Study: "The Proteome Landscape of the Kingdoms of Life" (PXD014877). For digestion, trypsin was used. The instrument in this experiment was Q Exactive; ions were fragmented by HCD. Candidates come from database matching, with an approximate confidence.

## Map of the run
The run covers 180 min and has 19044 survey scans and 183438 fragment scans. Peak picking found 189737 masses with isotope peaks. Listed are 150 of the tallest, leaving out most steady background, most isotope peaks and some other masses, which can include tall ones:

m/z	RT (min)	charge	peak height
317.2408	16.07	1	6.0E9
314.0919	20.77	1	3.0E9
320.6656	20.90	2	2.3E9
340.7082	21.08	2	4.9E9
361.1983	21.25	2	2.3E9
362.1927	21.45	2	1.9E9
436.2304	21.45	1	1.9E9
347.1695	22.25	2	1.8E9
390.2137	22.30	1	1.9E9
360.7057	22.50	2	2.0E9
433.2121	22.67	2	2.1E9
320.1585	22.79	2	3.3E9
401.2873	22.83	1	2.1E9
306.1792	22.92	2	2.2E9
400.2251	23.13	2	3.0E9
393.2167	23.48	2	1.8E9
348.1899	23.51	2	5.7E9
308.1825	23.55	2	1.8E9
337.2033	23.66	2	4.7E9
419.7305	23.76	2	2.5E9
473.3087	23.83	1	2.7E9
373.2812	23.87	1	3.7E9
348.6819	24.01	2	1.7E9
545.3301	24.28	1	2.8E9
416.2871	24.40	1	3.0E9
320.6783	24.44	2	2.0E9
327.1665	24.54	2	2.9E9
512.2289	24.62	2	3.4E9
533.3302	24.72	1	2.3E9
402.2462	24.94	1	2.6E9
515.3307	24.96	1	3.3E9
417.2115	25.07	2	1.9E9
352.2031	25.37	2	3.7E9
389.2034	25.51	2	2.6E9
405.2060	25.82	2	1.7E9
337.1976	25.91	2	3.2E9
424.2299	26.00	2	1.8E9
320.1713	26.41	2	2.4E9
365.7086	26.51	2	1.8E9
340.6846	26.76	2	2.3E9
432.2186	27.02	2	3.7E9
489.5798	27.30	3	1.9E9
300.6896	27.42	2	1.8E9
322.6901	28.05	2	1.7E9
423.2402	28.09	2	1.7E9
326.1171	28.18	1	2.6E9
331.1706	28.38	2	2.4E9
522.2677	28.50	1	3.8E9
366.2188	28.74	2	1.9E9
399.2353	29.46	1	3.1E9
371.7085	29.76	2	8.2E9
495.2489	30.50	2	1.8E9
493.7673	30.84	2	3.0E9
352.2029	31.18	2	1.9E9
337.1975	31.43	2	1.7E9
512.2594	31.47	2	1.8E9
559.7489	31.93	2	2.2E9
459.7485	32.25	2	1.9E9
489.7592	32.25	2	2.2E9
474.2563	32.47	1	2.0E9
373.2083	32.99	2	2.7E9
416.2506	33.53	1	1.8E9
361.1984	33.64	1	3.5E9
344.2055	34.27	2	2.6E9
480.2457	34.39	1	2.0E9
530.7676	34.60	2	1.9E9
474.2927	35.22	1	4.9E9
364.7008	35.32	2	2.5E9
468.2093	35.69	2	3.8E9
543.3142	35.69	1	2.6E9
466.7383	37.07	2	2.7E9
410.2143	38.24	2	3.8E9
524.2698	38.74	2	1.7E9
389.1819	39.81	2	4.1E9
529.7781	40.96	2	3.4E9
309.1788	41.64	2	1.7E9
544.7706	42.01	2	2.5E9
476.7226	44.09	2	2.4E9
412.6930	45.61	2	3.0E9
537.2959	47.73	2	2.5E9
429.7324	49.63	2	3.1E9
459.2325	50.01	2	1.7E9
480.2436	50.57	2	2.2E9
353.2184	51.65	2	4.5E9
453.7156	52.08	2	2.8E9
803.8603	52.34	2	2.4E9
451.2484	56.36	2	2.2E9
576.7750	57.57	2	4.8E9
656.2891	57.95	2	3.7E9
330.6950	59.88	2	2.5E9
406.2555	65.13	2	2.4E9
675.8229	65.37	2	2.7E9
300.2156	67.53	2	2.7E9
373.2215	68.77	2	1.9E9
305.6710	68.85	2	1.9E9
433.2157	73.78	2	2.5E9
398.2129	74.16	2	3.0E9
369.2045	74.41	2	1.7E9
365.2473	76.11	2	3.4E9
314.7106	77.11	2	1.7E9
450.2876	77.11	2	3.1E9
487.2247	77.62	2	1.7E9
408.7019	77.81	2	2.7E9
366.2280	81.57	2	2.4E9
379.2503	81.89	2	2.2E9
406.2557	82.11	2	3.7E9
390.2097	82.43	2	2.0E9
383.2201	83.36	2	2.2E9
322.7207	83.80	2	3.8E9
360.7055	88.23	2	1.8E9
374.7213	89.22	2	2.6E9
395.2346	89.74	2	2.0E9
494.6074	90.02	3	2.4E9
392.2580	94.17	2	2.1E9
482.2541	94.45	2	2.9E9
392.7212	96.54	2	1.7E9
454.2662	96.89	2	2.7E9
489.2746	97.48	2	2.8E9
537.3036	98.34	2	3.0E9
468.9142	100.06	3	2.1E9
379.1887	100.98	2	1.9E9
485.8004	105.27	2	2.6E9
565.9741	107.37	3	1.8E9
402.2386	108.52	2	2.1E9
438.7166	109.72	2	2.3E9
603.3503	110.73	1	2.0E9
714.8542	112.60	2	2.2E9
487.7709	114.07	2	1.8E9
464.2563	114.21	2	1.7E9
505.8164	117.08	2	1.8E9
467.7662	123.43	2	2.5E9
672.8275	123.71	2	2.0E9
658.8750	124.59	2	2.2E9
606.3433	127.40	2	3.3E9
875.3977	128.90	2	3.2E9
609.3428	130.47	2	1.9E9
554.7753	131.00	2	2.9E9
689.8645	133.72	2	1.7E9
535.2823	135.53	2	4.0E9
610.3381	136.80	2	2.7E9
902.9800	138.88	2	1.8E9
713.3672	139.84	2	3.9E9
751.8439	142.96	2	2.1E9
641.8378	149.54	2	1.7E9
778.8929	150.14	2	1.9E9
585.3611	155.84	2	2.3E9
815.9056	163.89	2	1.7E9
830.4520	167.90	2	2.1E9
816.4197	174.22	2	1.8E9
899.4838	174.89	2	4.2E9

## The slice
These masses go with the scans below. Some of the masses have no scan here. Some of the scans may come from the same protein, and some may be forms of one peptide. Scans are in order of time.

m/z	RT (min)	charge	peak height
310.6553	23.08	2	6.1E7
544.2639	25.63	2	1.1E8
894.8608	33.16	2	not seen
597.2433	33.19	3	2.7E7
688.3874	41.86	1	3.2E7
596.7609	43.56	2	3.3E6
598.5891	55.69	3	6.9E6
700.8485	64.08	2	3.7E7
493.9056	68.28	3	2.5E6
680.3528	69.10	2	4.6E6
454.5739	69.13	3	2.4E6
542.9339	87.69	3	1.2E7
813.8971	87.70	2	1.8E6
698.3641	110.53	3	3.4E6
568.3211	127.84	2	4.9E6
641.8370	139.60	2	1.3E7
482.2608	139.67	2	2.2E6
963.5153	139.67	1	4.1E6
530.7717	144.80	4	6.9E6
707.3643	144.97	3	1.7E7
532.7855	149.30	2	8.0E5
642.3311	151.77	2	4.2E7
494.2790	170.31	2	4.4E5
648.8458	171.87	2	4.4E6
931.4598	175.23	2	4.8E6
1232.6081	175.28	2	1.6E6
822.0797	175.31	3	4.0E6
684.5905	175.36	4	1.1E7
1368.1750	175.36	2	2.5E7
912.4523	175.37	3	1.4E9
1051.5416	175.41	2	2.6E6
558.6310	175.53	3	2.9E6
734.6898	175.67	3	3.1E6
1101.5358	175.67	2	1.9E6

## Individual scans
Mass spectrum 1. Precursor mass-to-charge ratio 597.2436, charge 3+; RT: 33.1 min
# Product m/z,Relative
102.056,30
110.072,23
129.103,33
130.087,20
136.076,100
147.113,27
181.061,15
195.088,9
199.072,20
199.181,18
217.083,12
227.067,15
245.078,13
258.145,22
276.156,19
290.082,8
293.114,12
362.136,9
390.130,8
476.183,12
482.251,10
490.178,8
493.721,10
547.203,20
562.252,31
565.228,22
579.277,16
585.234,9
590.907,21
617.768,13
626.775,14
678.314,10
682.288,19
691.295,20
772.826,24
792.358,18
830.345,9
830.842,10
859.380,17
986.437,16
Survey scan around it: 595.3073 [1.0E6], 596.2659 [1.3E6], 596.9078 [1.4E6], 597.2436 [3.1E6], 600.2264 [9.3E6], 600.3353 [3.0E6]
Likeliest peptide: EDYEEHGHNIC[Carbamidomethyl]EEK with an M+1 precursor (secure, 99%)
Marked peaks:
a1: 102.056
imm H: 110.072
y1-H2O: 129.103
y1-NH3: 130.087
imm Y: 136.076
y1: 147.113
internal-HG: 195.088
a2: 217.083
b2-H2O: 227.067
b2: 245.078
y2-H2O: 258.145
y2: 276.156
internal-C[Carbamidomethyl]E: 290.082
internal-YE: 293.114
b3-H2O: 390.130
b8-H2O^2: 490.178
y8^2: 493.721
b9-H2O^2: 547.203
y9^2: 562.252
y4: 565.228
prec-H2O^3: 590.907
y10-H2O^2: 617.768
y10^2: 626.775
y5: 678.314
y11-H2O^2: 682.288
y11^2: 691.295
y12^2: 772.826
y6: 792.358
y13^2: 830.345
y13^2+i: 830.842
y8: 986.437

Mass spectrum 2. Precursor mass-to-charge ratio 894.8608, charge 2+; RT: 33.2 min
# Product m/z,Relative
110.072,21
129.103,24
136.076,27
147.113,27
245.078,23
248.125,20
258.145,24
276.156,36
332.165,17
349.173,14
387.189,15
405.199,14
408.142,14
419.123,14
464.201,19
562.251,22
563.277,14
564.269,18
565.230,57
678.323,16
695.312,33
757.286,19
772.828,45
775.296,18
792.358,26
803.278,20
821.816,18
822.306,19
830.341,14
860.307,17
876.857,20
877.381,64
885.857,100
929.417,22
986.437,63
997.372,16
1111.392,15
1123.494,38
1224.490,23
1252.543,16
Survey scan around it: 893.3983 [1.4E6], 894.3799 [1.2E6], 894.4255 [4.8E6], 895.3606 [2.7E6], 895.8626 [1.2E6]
Likeliest peptide: EDYEEHGHNIC[Carbamidomethyl]EEK (secure, 99%)
Marked peaks:
imm H: 110.072
y1-H2O: 129.103
imm Y: 136.076
y1: 147.113
b2: 245.078
y2-H2O: 258.145
y2: 276.156
y3-H2O: 387.189
y3: 405.199
b3: 408.142
internal-C[Carbamidomethyl]EE: 419.123
y9^2: 562.251
y4: 565.230
b12^2: 757.286
y12^2: 772.828
a6: 775.296
y6: 792.358
b6: 803.278
b13^2: 821.816
y13^2: 830.341
b7: 860.307
prec-H2O^2: 885.857
y7: 929.417
y8: 986.437
b8: 997.372
y9: 1123.494
b10: 1224.490
y10: 1252.543

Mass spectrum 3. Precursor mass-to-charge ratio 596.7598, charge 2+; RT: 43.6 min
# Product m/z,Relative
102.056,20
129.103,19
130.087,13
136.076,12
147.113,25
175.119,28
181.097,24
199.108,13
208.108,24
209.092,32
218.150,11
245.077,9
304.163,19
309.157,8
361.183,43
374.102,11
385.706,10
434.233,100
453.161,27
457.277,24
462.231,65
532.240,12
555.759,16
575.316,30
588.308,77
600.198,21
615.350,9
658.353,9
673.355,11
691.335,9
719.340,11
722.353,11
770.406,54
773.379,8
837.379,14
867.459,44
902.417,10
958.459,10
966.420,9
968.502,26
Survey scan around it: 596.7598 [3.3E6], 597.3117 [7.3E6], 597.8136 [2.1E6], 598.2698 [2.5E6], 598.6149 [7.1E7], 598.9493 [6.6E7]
Likeliest peptide: EPEDM[Oxidation]ITGER (secure, 99%)
Marked peaks:
a1: 102.056
y1: 175.119
a2: 199.108
b2-H2O: 209.092
y2: 304.163
y3: 361.183
b4-H2O: 453.161
y4: 462.231
y9^2: 532.240
y5: 575.316
b5-H2O: 600.198
y6-CH4SO: 658.353
y6: 722.353
y7-CH4SO: 773.379
y7: 837.379
y8-CH4SO: 902.417
y8: 966.420
Another precursor seems to contribute: QPTPPSEPAAAK [z=2] - y1 147.113, y2 218.150, y5 457.277, y7 673.355, y8 770.406, y9 867.459, y10 968.502

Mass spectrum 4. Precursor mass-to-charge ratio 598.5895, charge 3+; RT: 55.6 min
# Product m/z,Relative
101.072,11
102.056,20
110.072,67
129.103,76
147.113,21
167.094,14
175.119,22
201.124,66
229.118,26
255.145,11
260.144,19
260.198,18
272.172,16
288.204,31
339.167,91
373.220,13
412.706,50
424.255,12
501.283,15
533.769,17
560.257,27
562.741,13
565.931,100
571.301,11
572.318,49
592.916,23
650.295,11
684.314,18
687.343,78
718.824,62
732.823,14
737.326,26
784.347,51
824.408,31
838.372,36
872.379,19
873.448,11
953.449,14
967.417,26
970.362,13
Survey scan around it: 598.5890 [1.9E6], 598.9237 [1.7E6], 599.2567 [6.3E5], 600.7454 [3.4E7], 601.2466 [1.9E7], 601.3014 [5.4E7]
Likeliest peptide: KMS[Phospho]GEDLEHDAQTPR (secure, 98%)
Marked peaks:
imm Q: 101.072
imm E: 102.056
imm H: 110.072
y1: 175.119
internal-DL-CO: 201.124
internal-DL: 229.118
y2-NH3: 255.145
b2: 260.144
y2: 272.172
y3: 373.220
y7^2: 412.706
y4: 501.283
y9^2: 533.769
b10-H3PO4^2: 562.741
prec-H3PO4^3: 565.931
y5: 572.318
prec-NH3^3: 592.916
y12^2: 684.314
y6: 687.343
y13-H3PO4^2: 718.824
y14-H3PO4^2: 784.347
y7: 824.408
b8-H3PO4: 872.379
y8: 953.449
b8: 970.362

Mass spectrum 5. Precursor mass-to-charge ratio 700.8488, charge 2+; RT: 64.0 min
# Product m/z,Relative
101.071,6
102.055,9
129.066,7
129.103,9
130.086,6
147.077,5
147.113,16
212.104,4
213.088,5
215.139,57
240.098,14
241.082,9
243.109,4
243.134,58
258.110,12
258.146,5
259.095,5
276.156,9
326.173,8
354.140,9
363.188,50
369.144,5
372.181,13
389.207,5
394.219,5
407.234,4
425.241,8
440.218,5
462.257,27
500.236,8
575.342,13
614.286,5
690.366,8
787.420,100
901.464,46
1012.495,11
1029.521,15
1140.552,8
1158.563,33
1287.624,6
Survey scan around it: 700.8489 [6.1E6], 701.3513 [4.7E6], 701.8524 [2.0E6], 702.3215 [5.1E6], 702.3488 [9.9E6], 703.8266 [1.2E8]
Likeliest peptide: LEEQNPDIVSEK (secure, 99%)
Marked peaks:
imm Q: 101.071
imm E: 102.055
y1-H2O: 129.103
y1-NH3: 130.086
y1: 147.113
internal-NP: 212.104
internal-PD: 213.088
a2: 215.139
internal-EQ-H2O: 240.098
internal-EE-H2O: 241.082
internal-QN: 243.109
b2: 243.134
internal-EQ: 258.110
y2-H2O: 258.146
internal-EE: 259.095
y2: 276.156
internal-PDI: 326.173
y3: 363.188
b3: 372.181
y7^2: 394.219
internal-PDIV: 425.241
internal-NPDI: 440.218
y4: 462.257
b4: 500.236
y5: 575.342
y6: 690.366
y7: 787.420
y8: 901.464
y9-NH3: 1012.495
y9: 1029.521
y10-H2O: 1140.552
y10: 1158.563

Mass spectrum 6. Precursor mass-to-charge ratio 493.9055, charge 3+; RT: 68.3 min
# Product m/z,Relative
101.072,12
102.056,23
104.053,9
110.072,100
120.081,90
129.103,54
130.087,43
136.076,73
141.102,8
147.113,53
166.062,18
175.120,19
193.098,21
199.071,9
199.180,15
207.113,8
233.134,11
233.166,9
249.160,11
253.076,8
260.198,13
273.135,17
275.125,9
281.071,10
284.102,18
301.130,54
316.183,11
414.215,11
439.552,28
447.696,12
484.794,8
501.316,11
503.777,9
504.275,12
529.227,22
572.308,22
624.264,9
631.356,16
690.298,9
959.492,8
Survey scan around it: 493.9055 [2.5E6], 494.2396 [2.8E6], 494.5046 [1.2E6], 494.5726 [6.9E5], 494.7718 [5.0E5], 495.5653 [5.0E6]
Likeliest peptide: YHGYDNVHAYLK (secure, 99%)
Marked peaks:
imm H: 110.072
y1-H2O: 129.103
y1-NH3: 130.087
imm Y: 136.076
y1: 147.113
y2: 260.198
a2: 273.135
b2: 301.130
y5^2: 316.183
y11^3: 439.552
b9^2: 529.227
y5: 631.356
y8: 959.492

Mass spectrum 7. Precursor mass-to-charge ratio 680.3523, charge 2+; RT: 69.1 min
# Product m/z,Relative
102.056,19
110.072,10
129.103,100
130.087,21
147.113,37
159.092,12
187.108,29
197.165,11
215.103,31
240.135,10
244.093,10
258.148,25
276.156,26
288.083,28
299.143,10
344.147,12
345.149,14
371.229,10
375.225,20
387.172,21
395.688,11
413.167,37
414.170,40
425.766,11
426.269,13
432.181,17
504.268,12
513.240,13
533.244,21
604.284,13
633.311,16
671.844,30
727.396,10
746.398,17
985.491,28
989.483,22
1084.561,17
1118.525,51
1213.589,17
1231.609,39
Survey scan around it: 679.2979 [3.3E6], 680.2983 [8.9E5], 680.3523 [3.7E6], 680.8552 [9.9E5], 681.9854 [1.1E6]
Likeliest peptide: KLENEIEEVEK (secure, 99%)
Marked peaks:
imm E: 102.056
y1-H2O: 129.103
y1-NH3: 130.087
y1: 147.113
internal-EN: 244.093
y2-H2O: 258.148
y2: 276.156
b3: 371.229
y3: 375.225
y4: 504.268
y5: 633.311
prec-NH3^2: 671.844
b6: 727.396
y6: 746.398
b8: 985.491
y8: 989.483
b9: 1084.561
y9: 1118.525
b10: 1213.589
y10: 1231.609

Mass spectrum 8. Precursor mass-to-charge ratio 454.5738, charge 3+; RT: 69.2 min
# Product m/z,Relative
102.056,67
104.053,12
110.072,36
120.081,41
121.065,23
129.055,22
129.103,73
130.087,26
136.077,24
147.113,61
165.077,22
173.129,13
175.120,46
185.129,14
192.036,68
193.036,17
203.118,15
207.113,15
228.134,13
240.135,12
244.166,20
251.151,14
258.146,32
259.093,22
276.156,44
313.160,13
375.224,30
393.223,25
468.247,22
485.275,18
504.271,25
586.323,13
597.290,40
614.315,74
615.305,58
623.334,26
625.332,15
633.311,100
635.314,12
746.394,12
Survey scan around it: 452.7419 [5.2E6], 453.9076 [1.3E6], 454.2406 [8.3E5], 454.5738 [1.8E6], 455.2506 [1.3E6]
Likeliest peptide: KLENEIEEVEK with an M+2 precursor (secure, 99%)
Marked peaks:
imm E: 102.056
y1-H2O: 129.103
y1-NH3: 130.087
y1: 147.113
y2-H2O: 258.146
internal-EE: 259.093
y2: 276.156
y3: 375.224
b4-NH3: 468.247
b4: 485.275
y4: 504.271
a5: 586.323
b5-NH3: 597.290
b5: 614.315
y5-H2O: 615.305
y5: 633.311
y6: 746.394

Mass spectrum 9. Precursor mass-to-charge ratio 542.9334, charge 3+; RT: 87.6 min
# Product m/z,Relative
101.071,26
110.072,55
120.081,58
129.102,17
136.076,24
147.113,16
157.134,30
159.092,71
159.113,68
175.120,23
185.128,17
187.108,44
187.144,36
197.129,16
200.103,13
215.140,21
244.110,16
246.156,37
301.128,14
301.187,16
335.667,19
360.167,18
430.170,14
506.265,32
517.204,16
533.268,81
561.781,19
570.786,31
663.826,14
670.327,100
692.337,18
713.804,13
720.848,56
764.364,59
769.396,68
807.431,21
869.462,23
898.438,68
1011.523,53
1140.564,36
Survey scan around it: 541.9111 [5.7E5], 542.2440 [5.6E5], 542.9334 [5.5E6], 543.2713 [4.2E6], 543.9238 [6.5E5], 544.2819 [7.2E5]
Likeliest peptide: VSGGWELEVHGTEAR (secure, 99%)
Marked peaks:
imm H: 110.072
imm W: 159.092
a2: 159.113
y1: 175.120
b2: 187.108
internal-GW: 244.110
y2: 246.156
internal-GGW: 301.128
y6^2: 335.667
internal-GGWE: 430.170
y9^2: 506.265
y5: 533.268
y10-H2O^2: 561.781
y10^2: 570.786
y11^2: 663.826
y6: 670.327
y12^2: 692.337
y13^2: 720.848
y14^2: 764.364
y7: 769.396
y8: 898.438
y9: 1011.523
y10: 1140.564

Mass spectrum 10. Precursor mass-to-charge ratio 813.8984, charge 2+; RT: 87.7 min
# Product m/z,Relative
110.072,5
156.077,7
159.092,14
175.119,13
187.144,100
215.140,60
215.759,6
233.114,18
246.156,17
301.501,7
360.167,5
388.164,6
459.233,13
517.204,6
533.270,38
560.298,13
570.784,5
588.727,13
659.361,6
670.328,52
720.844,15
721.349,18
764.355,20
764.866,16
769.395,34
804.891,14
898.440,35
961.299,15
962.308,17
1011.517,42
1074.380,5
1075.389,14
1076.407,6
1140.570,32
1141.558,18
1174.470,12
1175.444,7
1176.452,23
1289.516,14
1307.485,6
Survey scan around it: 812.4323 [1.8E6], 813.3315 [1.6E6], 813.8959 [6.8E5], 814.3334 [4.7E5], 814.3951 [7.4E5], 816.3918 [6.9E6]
The same neutral mass as scan 9, at another charge and at about the same time. Shared peaks include that scan's y6, y7, y8, y9, y10, y10^2, y13^2 and y14^2.
Likeliest peptide: VSGGWELEVHGTEAR (secure, 99%)
Marked peaks:
imm H: 110.072
imm W: 159.092
y1: 175.119
y2: 246.156
internal-SGGW: 388.164
y5: 533.270
y10^2: 570.784
y6: 670.328
y13^2: 720.844
y13^2+i: 721.349
y14^2: 764.355
y7: 769.395
prec-H2O^2: 804.891
y8: 898.440
y9: 1011.517
y10: 1140.570

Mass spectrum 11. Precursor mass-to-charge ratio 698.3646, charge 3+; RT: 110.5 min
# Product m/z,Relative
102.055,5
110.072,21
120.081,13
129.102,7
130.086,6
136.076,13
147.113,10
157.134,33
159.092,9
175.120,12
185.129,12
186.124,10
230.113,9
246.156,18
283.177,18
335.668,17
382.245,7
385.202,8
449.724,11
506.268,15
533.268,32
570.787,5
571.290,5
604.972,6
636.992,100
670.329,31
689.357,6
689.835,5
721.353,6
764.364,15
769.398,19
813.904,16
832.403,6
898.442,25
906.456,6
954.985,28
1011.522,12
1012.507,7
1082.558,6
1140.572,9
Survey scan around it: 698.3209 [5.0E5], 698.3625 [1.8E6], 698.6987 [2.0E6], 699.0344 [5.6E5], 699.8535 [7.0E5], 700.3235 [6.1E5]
Relative to scan 10, the neutral mass is about 466.29 Da heavier. Recurring here: that scan's y5, y6, y7, y8, y9, y10, y10^2 and y14^2.
Likeliest peptide: ALPK[Carbamidomethyl]VSGGWELEVHGTEAR (probable, 90%)
Marked peaks:
imm E: 102.055
imm H: 110.072
a2: 157.134
imm W: 159.092
y1: 175.120
b2: 185.129
y4-NH3^2: 230.113
y2: 246.156
internal-PK[Carbamidomethyl]: 283.177
y6^2: 335.668
internal-PK[Carbamidomethyl]V: 382.245
y7^2: 385.202
y8^2: 449.724
y9^2: 506.268
y5: 533.268
y10^2: 570.787
y10^2+i: 571.290
y17^3: 636.992
y6: 670.329
y14^2: 764.364
y7: 769.398
y15^2: 813.904
y8: 898.442
y16^2: 906.456
y17^2: 954.985
y9: 1011.522
b10: 1082.558
y10: 1140.572

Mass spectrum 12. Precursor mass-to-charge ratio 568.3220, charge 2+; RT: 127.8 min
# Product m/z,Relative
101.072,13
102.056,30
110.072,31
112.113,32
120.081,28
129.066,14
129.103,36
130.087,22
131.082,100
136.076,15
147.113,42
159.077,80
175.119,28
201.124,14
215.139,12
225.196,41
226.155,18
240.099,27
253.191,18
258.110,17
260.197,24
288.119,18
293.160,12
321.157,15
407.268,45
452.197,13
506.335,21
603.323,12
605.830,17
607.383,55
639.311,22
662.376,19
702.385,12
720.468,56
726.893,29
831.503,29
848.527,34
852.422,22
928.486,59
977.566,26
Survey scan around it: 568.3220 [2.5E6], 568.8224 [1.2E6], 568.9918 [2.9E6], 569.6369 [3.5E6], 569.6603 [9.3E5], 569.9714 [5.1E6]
Likeliest peptide: SAEQLTVFLK (secure, 99%)
Marked peaks:
imm Q: 101.072
imm E: 102.056
imm F: 120.081
y1-H2O: 129.103
y1-NH3: 130.087
a2: 131.082
y1: 147.113
b2: 159.077
internal-TV: 201.124
internal-LT: 215.139
internal-EQ-H2O: 240.099
internal-EQ: 258.110
y2: 260.197
b3: 288.119
y3: 407.268
y4: 506.335
y5: 607.383
y6: 720.468
y7-NH3: 831.503
y7: 848.527
y8: 977.566

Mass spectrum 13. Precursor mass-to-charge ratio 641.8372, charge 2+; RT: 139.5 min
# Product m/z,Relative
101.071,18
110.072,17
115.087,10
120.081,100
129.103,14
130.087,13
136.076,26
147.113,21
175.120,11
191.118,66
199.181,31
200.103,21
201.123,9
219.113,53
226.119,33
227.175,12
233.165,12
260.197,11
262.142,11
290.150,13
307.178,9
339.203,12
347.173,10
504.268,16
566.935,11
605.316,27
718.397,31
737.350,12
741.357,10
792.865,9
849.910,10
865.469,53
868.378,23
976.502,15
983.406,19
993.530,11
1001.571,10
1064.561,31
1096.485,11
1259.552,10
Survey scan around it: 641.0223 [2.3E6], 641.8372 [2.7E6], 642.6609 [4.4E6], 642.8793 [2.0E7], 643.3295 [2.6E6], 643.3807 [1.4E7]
Likeliest peptide: AFAQFLTDEIK (secure, 99%)
Marked peaks:
imm Q: 101.071
imm F: 120.081
y1-H2O: 129.103
y1-NH3: 130.087
y1: 147.113
a2: 191.118
internal-AQ: 200.103
b2: 219.113
y2: 260.197
b3: 290.150
internal-FAQ: 347.173
y4: 504.268
y5: 605.316
y6: 718.397
y7: 865.469
y8-NH3: 976.502
y8: 993.530
y9: 1064.561

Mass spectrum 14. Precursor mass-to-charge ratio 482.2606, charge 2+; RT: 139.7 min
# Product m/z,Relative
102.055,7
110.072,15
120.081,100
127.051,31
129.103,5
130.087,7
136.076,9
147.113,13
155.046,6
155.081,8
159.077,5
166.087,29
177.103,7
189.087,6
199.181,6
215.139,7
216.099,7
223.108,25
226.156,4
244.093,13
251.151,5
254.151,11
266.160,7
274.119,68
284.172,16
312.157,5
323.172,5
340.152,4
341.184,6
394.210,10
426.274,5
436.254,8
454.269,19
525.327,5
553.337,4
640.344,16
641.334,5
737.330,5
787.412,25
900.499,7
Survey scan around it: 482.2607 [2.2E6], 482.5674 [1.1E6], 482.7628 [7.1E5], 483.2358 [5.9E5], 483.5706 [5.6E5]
Likeliest peptide: PGVSLVSTGF (secure, 99%)
Marked peaks:
imm F: 120.081
b2: 155.081
internal-TG: 159.077
y1: 166.087
internal-ST: 189.087
y2: 223.108
a3: 226.156
b3: 254.151
b4-H2O: 323.172
b4: 341.184
a5: 426.274
b5-H2O: 436.254
b5: 454.269
b6: 553.337

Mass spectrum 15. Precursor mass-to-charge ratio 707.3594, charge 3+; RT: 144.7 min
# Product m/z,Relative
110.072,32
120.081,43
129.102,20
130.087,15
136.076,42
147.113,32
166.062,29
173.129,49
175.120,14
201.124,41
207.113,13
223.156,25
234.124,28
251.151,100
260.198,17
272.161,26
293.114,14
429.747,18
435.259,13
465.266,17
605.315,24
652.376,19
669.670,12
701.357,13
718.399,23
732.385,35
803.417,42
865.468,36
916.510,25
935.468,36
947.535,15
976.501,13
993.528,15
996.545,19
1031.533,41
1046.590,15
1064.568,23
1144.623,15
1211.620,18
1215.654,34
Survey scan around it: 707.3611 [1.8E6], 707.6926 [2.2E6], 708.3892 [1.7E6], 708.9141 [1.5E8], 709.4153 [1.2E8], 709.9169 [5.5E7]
Compared with scan 13, the neutral mass is about 837.40 Da heavier. The peaks in common include scan 13's y1, y2, y5, y6, y7, y8 and y9.
Likeliest peptide: GLHTEGDKAFAQFLTDEIK (probable, 90%)
Marked peaks:
imm H: 110.072
imm F: 120.081
y1-H2O: 129.102
y1-NH3: 130.087
y1: 147.113
y2: 260.198
y5: 605.315
prec-H2O^3: 701.357
y6: 718.399
y7: 865.468
y8-NH3: 976.501
y8: 993.528
y9: 1064.568

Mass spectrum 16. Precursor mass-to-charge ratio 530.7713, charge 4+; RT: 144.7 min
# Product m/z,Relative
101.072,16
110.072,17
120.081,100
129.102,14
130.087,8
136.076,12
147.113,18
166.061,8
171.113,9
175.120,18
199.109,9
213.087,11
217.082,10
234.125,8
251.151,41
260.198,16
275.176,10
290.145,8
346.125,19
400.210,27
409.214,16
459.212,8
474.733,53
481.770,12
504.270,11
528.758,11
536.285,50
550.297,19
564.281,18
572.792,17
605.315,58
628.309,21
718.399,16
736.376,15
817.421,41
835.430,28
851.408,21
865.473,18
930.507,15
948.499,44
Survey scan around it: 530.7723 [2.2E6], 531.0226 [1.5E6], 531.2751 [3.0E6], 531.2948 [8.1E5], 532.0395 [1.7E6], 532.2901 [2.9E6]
Same neutral mass as scan 15, in a different charge state and at about the same time. Recurring here: scan 15's y1, y2, y5, y6 and y7.
Likeliest peptide: GLHTEGDKAFAQFLTDEIK (secure, 99%)
Marked peaks:
imm Q: 101.072
imm H: 110.072
imm F: 120.081
y1-H2O: 129.102
y1-NH3: 130.087
y1: 147.113
b2: 171.113
y2: 260.198
internal-TDE: 346.125
internal-LTDE: 459.212
y4: 504.270
b10^2: 528.758
b11^2: 564.281
y5: 605.315
b12^2: 628.309
y6: 718.399
y7: 865.473

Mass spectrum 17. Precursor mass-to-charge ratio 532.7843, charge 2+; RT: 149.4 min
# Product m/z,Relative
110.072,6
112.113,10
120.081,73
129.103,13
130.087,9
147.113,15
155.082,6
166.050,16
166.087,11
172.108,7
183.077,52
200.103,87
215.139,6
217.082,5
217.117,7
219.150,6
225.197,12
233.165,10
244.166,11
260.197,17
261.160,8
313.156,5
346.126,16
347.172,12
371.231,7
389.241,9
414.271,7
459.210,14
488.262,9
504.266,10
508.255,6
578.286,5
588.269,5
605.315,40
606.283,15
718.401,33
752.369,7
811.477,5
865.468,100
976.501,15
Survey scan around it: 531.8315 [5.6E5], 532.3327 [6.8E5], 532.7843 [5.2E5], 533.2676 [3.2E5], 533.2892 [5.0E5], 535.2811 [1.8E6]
Against scan 13, the neutral mass is about 218.11 Da lighter. The peaks in common include scan 13's y1, y2, y4, y5, y6 and y7.
Likeliest peptide: AQFLTDEIK (secure, 99%)
Marked peaks:
imm F: 120.081
y1-H2O: 129.103
y1-NH3: 130.087
y1: 147.113
a2: 172.108
b2-NH3: 183.077
b2: 200.103
internal-LT: 215.139
internal-TD: 217.082
internal-FL-CO: 233.165
y2: 260.197
internal-FL: 261.160
internal-TDE: 346.126
b3: 347.172
y3-H2O: 371.231
y3: 389.241
internal-LTDE: 459.210
y8-H2O^2: 488.262
y4: 504.266
y5: 605.315
y6: 718.401
y7: 865.468
y8-NH3: 976.501

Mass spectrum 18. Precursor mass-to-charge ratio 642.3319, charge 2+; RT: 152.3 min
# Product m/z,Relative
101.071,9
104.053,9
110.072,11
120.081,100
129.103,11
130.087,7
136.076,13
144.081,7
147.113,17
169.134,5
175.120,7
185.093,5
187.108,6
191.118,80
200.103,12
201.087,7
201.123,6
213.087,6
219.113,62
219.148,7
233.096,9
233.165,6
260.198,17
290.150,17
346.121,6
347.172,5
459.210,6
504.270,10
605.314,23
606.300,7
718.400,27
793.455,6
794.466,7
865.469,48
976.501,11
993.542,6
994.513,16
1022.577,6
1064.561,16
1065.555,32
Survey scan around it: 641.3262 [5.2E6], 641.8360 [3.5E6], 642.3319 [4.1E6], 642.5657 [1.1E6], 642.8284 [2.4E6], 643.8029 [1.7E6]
Against scan 13, this peptide measures about 0.99 Da heavier. Recurring here: that scan's b2, b3, y1, y2, y4, y5, y6 and y7. Moved by the same mass: scan 13's y8 to 994.513, y9 to 1065.555.
Likeliest peptide: AFAQ[Deamidated]FLTDEIK (probable, 95%); or AFAQFLTDEIK with an M+1 precursor (outside chance, 5%)
A deamidated peptide is hard to tell from a heavier isotope of the unmodified one.
Marked peaks, assuming the first:
imm F: 120.081
y1-H2O: 129.103
y1-NH3: 130.087
y1: 147.113
a2: 191.118
internal-AQ[Deamidated]: 201.087
b2: 219.113
y2: 260.198
b3: 290.150
internal-LTDE: 459.210
y4: 504.270
y5: 605.314
y6: 718.400
y7: 865.469
y8-H2O: 976.501
y8: 994.513
y9: 1065.555

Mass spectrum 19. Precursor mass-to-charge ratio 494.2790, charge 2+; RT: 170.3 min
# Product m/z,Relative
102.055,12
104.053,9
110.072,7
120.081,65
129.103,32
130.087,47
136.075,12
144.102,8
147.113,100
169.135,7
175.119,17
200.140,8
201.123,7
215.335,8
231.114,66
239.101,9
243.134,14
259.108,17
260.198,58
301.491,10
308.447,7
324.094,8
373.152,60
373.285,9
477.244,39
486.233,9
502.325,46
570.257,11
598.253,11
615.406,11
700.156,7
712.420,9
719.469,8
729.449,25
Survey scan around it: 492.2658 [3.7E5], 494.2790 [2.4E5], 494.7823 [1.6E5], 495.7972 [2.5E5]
Likeliest peptide: [Gln->pyro-Glu]-QFNLEIIK (secure, 99%)
Marked peaks:
imm E: 102.055
imm F: 120.081
y1-H2O: 129.103
y1-NH3: 130.087
y1: 147.113
a2: 231.114
internal-LE: 243.134
b2: 259.108
y2: 260.198
b3: 373.152
y3: 373.285
b4: 486.233
y4: 502.325
b5-NH3: 598.253
y5: 615.406
y6-NH3: 712.420
y6: 729.449

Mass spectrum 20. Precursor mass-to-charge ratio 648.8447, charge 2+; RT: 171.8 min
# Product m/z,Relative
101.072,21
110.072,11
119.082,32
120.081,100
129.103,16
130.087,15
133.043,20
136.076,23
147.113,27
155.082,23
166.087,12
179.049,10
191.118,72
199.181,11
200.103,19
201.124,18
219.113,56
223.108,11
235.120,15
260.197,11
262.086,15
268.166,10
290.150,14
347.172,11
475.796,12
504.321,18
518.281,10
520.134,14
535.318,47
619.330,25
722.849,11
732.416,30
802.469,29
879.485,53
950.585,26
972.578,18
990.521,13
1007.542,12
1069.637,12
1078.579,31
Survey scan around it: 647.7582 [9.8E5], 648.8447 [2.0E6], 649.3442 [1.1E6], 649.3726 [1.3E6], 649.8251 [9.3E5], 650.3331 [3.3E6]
Likeliest peptide: AFAQFLTDE[Methyl]IK (uncertain, 50%); or AFAQFLTD[Methyl]EIK (uncertain, 40%)
Localization is not certain.
Marked peaks, assuming the first:
imm Q: 101.072
imm F: 120.081
y1-H2O: 129.103
y1-NH3: 130.087
y1: 147.113
a2: 191.118
internal-AQ: 200.103
b2: 219.113
y2: 260.197
b3: 290.150
internal-FAQ: 347.172
y4: 518.281
y5: 619.330
y6: 732.416
y7: 879.485
y8-NH3: 990.521
y8: 1007.542
y9: 1078.579

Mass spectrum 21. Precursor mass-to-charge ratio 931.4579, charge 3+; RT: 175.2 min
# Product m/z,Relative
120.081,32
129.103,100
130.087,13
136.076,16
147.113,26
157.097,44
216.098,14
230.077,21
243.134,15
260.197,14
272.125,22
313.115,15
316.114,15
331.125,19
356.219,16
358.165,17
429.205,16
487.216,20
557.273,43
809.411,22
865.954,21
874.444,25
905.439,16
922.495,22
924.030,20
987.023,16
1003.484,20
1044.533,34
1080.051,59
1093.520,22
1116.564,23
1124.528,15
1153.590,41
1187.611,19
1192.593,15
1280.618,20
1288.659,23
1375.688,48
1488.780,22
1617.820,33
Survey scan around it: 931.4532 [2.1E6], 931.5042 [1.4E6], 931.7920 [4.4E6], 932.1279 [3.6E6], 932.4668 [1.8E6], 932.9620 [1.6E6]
Likeliest peptide: GVDNTFADELIELSTALEH[Carbamidomethyl]QEYIK (uncertain, 60%); or GVDNTFADELIELSTALEHQE[Carbamidomethyl]YIK (outside chance, 15%)
Localization is not certain.
Marked peaks, assuming the first:
imm F: 120.081
a2: 129.103
y1-NH3: 130.087
imm Y: 136.076
y1: 147.113
b2: 157.097
internal-NT: 216.098
internal-DN: 230.077
internal-EL: 243.134
y2: 260.197
b3: 272.125
internal-DNT-H2O: 313.115
internal-ADE: 316.114
internal-DNT: 331.125
internal-ELI: 356.219
internal-DEL: 358.165
b5: 487.216
y13^2: 809.411
y14^2: 865.954
y6: 874.444
y15^2: 922.495
y16^2: 987.023
y7: 1003.484
y17^2: 1044.533
y18^2: 1080.051
y8: 1116.564
y19^2: 1153.590
y9: 1187.611
y10: 1288.659
y11: 1375.688
y12: 1488.780
y13: 1617.820

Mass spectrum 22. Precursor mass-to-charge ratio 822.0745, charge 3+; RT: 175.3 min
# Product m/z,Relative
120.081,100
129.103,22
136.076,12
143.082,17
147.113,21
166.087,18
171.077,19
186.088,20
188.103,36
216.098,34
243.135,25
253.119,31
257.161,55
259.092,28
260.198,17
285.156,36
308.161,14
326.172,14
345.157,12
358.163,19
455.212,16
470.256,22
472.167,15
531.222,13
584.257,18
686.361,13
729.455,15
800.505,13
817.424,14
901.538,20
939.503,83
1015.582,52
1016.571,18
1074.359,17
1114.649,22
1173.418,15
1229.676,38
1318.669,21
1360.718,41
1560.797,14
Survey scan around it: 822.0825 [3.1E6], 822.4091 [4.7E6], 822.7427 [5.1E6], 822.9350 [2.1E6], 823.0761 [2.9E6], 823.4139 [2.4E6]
Likeliest peptide: NTFADELIELSTALEHQEYIK (probable, 90%)
Marked peaks:
imm F: 120.081
y1-H2O: 129.103
imm Y: 136.076
y1: 147.113
a2: 188.103
b2: 216.098
y2: 260.198
b3-H2O: 345.157
internal-DEL: 358.163
b5-H2O: 531.222
y6: 817.424
y11: 1318.669
y13: 1560.797

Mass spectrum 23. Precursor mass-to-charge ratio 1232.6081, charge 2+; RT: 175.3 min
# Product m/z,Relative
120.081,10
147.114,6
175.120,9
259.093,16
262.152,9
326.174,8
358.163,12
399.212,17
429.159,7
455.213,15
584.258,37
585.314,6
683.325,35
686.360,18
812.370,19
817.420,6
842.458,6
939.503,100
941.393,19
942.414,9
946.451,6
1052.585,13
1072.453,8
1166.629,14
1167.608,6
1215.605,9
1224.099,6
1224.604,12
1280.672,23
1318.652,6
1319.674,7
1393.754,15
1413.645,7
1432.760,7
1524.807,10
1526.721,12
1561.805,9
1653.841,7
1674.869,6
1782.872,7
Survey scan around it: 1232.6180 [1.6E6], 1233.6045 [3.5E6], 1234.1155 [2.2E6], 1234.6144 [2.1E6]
The same neutral mass as scan 22, in a different charge state and at about the same time. Recurring here: that scan's y1, y6 and y11.
Likeliest peptide: NTFADELIELSTALEHQEYIK (uncertain, 60%)
Marked peaks:
imm F: 120.081
y1: 147.114
y6: 817.420
y7: 946.451
b11-H2O: 1215.605
prec-NH3^2: 1224.099
prec-NH3^2+i: 1224.604
y11: 1318.652

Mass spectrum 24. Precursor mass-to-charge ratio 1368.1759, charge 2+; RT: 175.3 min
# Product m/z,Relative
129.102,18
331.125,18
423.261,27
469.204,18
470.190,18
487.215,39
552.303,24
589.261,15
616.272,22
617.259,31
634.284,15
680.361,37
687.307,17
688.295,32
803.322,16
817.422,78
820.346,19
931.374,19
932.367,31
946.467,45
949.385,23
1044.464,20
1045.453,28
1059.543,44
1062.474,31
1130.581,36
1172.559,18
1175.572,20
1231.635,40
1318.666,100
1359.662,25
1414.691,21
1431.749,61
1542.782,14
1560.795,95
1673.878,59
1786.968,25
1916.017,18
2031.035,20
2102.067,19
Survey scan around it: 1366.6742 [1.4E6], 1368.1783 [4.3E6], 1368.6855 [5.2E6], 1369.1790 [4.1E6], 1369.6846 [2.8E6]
Compared with scan 22, the neutral mass is about 271.14 Da heavier. The peaks in common include that scan's y6, y11 and y13.
Likeliest peptide: GVDNTFADELIELSTALEHQEYIK (secure, 99%)
Marked peaks:
a2: 129.102
internal-DNT: 331.125
y3: 423.261
b5-H2O: 469.204
b5-NH3: 470.190
b5: 487.215
y4: 552.303
b6-H2O: 616.272
b6-NH3: 617.259
b6: 634.284
y5: 680.361
b7-H2O: 687.307
b7-NH3: 688.295
b8-NH3: 803.322
y6: 817.422
b8: 820.346
b9-H2O: 931.374
b9-NH3: 932.367
y7: 946.467
b9: 949.385
b10-H2O: 1044.464
b10-NH3: 1045.453
y8: 1059.543
b10: 1062.474
y9: 1130.581
y10: 1231.635
y11: 1318.666
prec-NH3^2: 1359.662
y12: 1431.749
y13-H2O: 1542.782
y13: 1560.795
y14: 1673.878
y15: 1786.968
y16: 1916.017
y17: 2031.035
y18: 2102.067

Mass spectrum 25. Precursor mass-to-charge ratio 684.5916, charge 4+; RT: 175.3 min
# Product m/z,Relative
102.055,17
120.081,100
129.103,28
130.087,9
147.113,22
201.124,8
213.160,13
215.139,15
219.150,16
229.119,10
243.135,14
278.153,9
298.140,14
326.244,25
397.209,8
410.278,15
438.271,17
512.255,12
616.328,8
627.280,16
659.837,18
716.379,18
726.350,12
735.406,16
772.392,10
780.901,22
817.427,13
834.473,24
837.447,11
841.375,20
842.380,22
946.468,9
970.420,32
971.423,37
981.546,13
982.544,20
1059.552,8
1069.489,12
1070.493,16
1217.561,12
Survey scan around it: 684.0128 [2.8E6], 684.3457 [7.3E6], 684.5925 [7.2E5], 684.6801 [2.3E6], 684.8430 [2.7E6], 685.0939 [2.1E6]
The same neutral mass as scan 24, at another charge and at about the same time. Shared peaks include scan 24's y6, y7 and y8.
Likeliest peptide: GVDNTFADELIELSTALEHQEYIK (probable, 90%)
Marked peaks:
imm E: 102.055
imm F: 120.081
a2: 129.103
y1-NH3: 130.087
y1: 147.113
y10^2: 616.328
y11^2: 659.837
y12^2: 716.379
y13-NH3^2: 772.392
y13^2: 780.901
y6: 817.427
y14^2: 837.447
y7: 946.468
y8: 1059.552
Another precursor seems to contribute: GPLGIPEAVFVEDVDSFMK [z=3] - y2 278.153, b5 438.271, y4 512.255, y5 627.280, y6 726.350, b8 735.406, b9 834.473, y7 841.375, y8 970.420, b10 981.546, y9 1069.489

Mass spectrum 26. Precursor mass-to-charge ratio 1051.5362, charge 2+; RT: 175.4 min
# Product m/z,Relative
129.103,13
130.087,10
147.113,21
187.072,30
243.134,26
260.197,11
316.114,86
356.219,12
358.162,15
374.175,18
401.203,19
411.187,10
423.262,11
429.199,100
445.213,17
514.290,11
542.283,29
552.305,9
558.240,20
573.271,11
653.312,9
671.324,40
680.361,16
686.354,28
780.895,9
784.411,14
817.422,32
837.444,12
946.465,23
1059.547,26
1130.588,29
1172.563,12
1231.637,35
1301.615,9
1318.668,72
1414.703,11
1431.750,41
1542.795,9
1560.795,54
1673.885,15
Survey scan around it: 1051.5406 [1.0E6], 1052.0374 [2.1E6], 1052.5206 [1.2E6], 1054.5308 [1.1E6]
Against scan 22, this peptide measures about 362.14 Da lighter. The peaks in common include scan 22's y1, y2, y6, y11 and y13.
Likeliest peptide: ADELIELSTALEHQEYIK (secure, 99%)
Marked peaks:
y1-H2O: 129.103
y1-NH3: 130.087
y1: 147.113
b2: 187.072
internal-EL: 243.134
y2: 260.197
b3: 316.114
internal-ELI: 356.219
internal-DEL: 358.162
a4: 401.203
b4-H2O: 411.187
y3: 423.262
b4: 429.199
a5: 514.290
b5: 542.283
y4: 552.305
b6-H2O: 653.312
b6: 671.324
y5: 680.361
y13^2: 780.895
b7: 784.411
y6: 817.422
y14^2: 837.444
y7: 946.465
y8: 1059.547
y9: 1130.588
y10: 1231.637
y11: 1318.668
y12: 1431.750
y13-H2O: 1542.795
y13: 1560.795
y14: 1673.885

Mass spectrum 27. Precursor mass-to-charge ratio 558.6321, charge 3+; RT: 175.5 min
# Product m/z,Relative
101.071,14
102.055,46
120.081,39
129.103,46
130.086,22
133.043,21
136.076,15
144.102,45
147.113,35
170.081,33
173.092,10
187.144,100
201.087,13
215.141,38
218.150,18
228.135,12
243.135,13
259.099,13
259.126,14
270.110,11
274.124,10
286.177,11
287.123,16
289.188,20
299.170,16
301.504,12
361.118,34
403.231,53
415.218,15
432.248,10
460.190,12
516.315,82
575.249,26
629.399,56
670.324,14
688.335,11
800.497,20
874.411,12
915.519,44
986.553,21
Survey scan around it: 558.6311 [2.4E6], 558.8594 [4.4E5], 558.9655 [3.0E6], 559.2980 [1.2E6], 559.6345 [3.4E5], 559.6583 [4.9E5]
Likeliest peptide: IELSTALEHQEYIK (uncertain, 45%); or FDPNTLALELWNLK (outside chance, 15%)
Another sequence also explains some of the peaks.
Marked peaks, assuming the first:
imm Q: 101.071
imm E: 102.055
y1-H2O: 129.103
y1-NH3: 130.086
imm Y: 136.076
y1: 147.113
a2: 215.141
b2: 243.135

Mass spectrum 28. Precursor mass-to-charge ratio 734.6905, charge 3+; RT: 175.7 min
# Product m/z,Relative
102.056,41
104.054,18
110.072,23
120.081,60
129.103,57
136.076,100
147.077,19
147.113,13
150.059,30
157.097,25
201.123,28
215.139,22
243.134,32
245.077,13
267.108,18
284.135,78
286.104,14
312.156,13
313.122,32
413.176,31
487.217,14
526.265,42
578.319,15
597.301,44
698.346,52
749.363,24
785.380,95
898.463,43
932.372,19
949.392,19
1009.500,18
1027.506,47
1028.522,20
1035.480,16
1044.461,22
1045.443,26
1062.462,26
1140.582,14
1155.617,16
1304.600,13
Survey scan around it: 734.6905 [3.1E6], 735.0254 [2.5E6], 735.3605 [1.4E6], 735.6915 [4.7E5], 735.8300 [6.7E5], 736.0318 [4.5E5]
Against scan 24, the neutral mass is about 533.29 Da lighter. Shared peaks include that scan's b5, b9 and b10. Shifted by that mass: that scan's y5 to 147.077 (y1 here), y6 to 284.135 (y2 here), y7 to 413.176 (y3 here), y8 to 526.265 (y4 here), y9 to 597.301 (y5 here).
Likeliest peptide: GVDNTFADELIELSTALEHQ (secure, 99%)
Marked peaks:
imm E: 102.056
imm H: 110.072
imm F: 120.081
a2: 129.103
y1: 147.077
b2: 157.097
internal-LS: 201.123
internal-EL-CO: 215.139
internal-EL: 243.134
internal-DE: 245.077
y2-NH3: 267.108
y2: 284.135
y3: 413.176
b5: 487.217
y4: 526.265
y5: 597.301
y6: 698.346
y13^2: 749.363
y7: 785.380
y8: 898.463
b9-NH3: 932.372
b9: 949.392
y9-H2O: 1009.500
y9: 1027.506
b10-H2O: 1044.461
b10-NH3: 1045.443
b10: 1062.462
y10: 1140.582
b12: 1304.600

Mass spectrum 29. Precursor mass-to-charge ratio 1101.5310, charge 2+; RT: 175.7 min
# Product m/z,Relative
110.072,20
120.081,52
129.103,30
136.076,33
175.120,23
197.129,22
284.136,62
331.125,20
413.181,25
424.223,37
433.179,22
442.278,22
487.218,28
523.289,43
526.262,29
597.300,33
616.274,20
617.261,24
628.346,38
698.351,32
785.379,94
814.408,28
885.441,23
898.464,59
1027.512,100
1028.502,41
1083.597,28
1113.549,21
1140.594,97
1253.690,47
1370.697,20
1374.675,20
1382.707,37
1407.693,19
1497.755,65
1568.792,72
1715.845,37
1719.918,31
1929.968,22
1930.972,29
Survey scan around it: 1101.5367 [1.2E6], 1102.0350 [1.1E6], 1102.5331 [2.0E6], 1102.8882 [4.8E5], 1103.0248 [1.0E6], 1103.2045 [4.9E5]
The same neutral mass as scan 28, in a different charge state and at about the same time. Shared peaks include scan 28's y3, y4, y5, y6, y7, y8, y9 and y10.
Likeliest peptide: GVDNTFADELIELSTALEHQ (secure, 99%)
Marked peaks:
imm H: 110.072
imm F: 120.081
a2: 129.103
y2: 284.136
internal-DNT: 331.125
y3: 413.181
b5: 487.218
y4: 526.262
y5: 597.300
b6-H2O: 616.274
b6-NH3: 617.261
y6: 698.351
y7: 785.379
y8: 898.464
y9: 1027.512
b19^2: 1028.502
y10: 1140.594
y11: 1253.690
y12: 1382.707
y13: 1497.755
y14: 1568.792
y15: 1715.845
y17: 1930.972

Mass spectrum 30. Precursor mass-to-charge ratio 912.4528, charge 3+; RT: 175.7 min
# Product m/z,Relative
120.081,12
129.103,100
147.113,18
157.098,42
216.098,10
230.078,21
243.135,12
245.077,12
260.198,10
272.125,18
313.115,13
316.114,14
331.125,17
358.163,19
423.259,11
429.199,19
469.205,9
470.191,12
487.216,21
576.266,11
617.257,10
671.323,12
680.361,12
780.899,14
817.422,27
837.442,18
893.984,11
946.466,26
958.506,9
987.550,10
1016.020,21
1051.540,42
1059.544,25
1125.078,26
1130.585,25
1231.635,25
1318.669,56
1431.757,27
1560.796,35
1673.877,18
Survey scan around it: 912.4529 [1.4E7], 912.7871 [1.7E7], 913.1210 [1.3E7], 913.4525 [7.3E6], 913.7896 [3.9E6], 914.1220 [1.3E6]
The same neutral mass as scan 24, in a different charge state and at about the same time. Shared peaks include scan 24's y7, y8, y9, y10, y11, y12, y13 and y14.
Likeliest peptide: GVDNTFADELIELSTALEHQEYIK (secure, 99%)
Marked peaks:
imm F: 120.081
a2: 129.103
y1: 147.113
b2: 157.098
internal-NT: 216.098
internal-DN: 230.078
internal-EL: 243.135
internal-DE: 245.077
y2: 260.198
b3: 272.125
internal-DNT-H2O: 313.115
internal-ADE: 316.114
internal-DNT: 331.125
internal-DEL: 358.163
y3: 423.259
internal-ADEL: 429.199
b5-H2O: 469.205
b5-NH3: 470.191
b5: 487.216
b6-NH3: 617.257
y5: 680.361
y13^2: 780.899
y6: 817.422
y14^2: 837.442
y15^2: 893.984
y7: 946.466
y16^2: 958.506
y17^2: 1016.020
y18^2: 1051.540
y8: 1059.544
y19^2: 1125.078
y9: 1130.585
y10: 1231.635
y11: 1318.669
y12: 1431.757
y13: 1560.796
y14: 1673.877

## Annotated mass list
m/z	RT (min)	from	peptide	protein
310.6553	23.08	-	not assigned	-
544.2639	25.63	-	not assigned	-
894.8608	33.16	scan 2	EDYEEHGHNIC[Carbamidomethyl]EEK	ACTR6
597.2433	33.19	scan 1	EDYEEHGHNIC[Carbamidomethyl]EEK with an M+1 precursor	ACTR6
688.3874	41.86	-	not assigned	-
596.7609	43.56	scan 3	EPEDM[Oxidation]ITGER	FRYL (or a close relative)
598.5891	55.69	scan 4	KMS[Phospho]GEDLEHDAQTPR	CDCA7
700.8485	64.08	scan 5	LEEQNPDIVSEK	JAK1
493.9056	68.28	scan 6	YHGYDNVHAYLK	CDCA7
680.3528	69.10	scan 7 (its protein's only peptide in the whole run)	KLENEIEEVEK	BG5 (rests on one peptide)
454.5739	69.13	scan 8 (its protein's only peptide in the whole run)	KLENEIEEVEK with an M+2 precursor	BG5 (rests on one peptide)
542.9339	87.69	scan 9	VSGGWELEVHGTEAR	C1QBP
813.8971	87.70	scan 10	VSGGWELEVHGTEAR	C1QBP
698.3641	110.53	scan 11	ALPK[Carbamidomethyl]VSGGWELEVHGTEAR	C1QBP
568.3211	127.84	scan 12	SAEQLTVFLK	FRYL
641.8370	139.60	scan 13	AFAQFLTDEIK	C1QBP
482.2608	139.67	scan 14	PGVSLVSTGF	FRYL
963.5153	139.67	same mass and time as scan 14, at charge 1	PGVSLVSTGF	FRYL
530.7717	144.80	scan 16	GLHTEGDKAFAQFLTDEIK	C1QBP
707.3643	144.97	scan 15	GLHTEGDKAFAQFLTDEIK	C1QBP
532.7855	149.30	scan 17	AQFLTDEIK	C1QBP
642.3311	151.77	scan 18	AFAQ[Deamidated]FLTDEIK	C1QBP
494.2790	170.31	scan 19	[Gln->pyro-Glu]-QFNLEIIK	FRYL
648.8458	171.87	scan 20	AFAQFLTDE[Methyl]IK (site uncertain)	C1QBP
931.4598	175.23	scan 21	GVDNTFADELIELSTALEH[Carbamidomethyl]QEYIK (uncertain)	C1QBP, if the peptide is right
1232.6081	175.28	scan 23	NTFADELIELSTALEHQEYIK (uncertain)	C1QBP, if the peptide is right
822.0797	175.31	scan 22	NTFADELIELSTALEHQEYIK	C1QBP
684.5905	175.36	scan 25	GVDNTFADELIELSTALEHQEYIK	C1QBP
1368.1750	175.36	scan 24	GVDNTFADELIELSTALEHQEYIK	C1QBP
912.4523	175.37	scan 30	GVDNTFADELIELSTALEHQEYIK	C1QBP
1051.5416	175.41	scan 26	ADELIELSTALEHQEYIK	C1QBP
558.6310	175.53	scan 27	IELSTALEHQEYIK (only a guess)	C1QBP, if the peptide is right
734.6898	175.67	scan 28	GVDNTFADELIELSTALEHQ	C1QBP
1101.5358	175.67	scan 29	GVDNTFADELIELSTALEHQ	C1QBP

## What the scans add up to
- Scans 3, 12, 14 and 19: 4 peptides of FRY like transcription coactivator (FRYL, A0A8V0Z3Q1). These scans cover residues 627-636, 1867-1876, 2308-2315 and 3089-3098 of its 3098 residues. 1 of the peptides could also come from a close relative.
- Scans 4 and 6: 2 peptides of Cell division cycle associated 7 (CDCA7, A0A8V0ZM27). These scans cover residues 251-265 and 389-400 of its 410 residues.
- Scans 9, 10, 11, 13, 15, 16, 17, 18, 20, 22, 24, 25, 26, 28, 29 and 30: 9 peptides of Complement component 1 Q subcomponent-binding protein, mitochondrial (C1QBP, A0A8V1AMS0). These scans cover residues 71-89, 99-117 and 243-266 of its 278 residues. Scans 21, 23 and 27 may belong here too.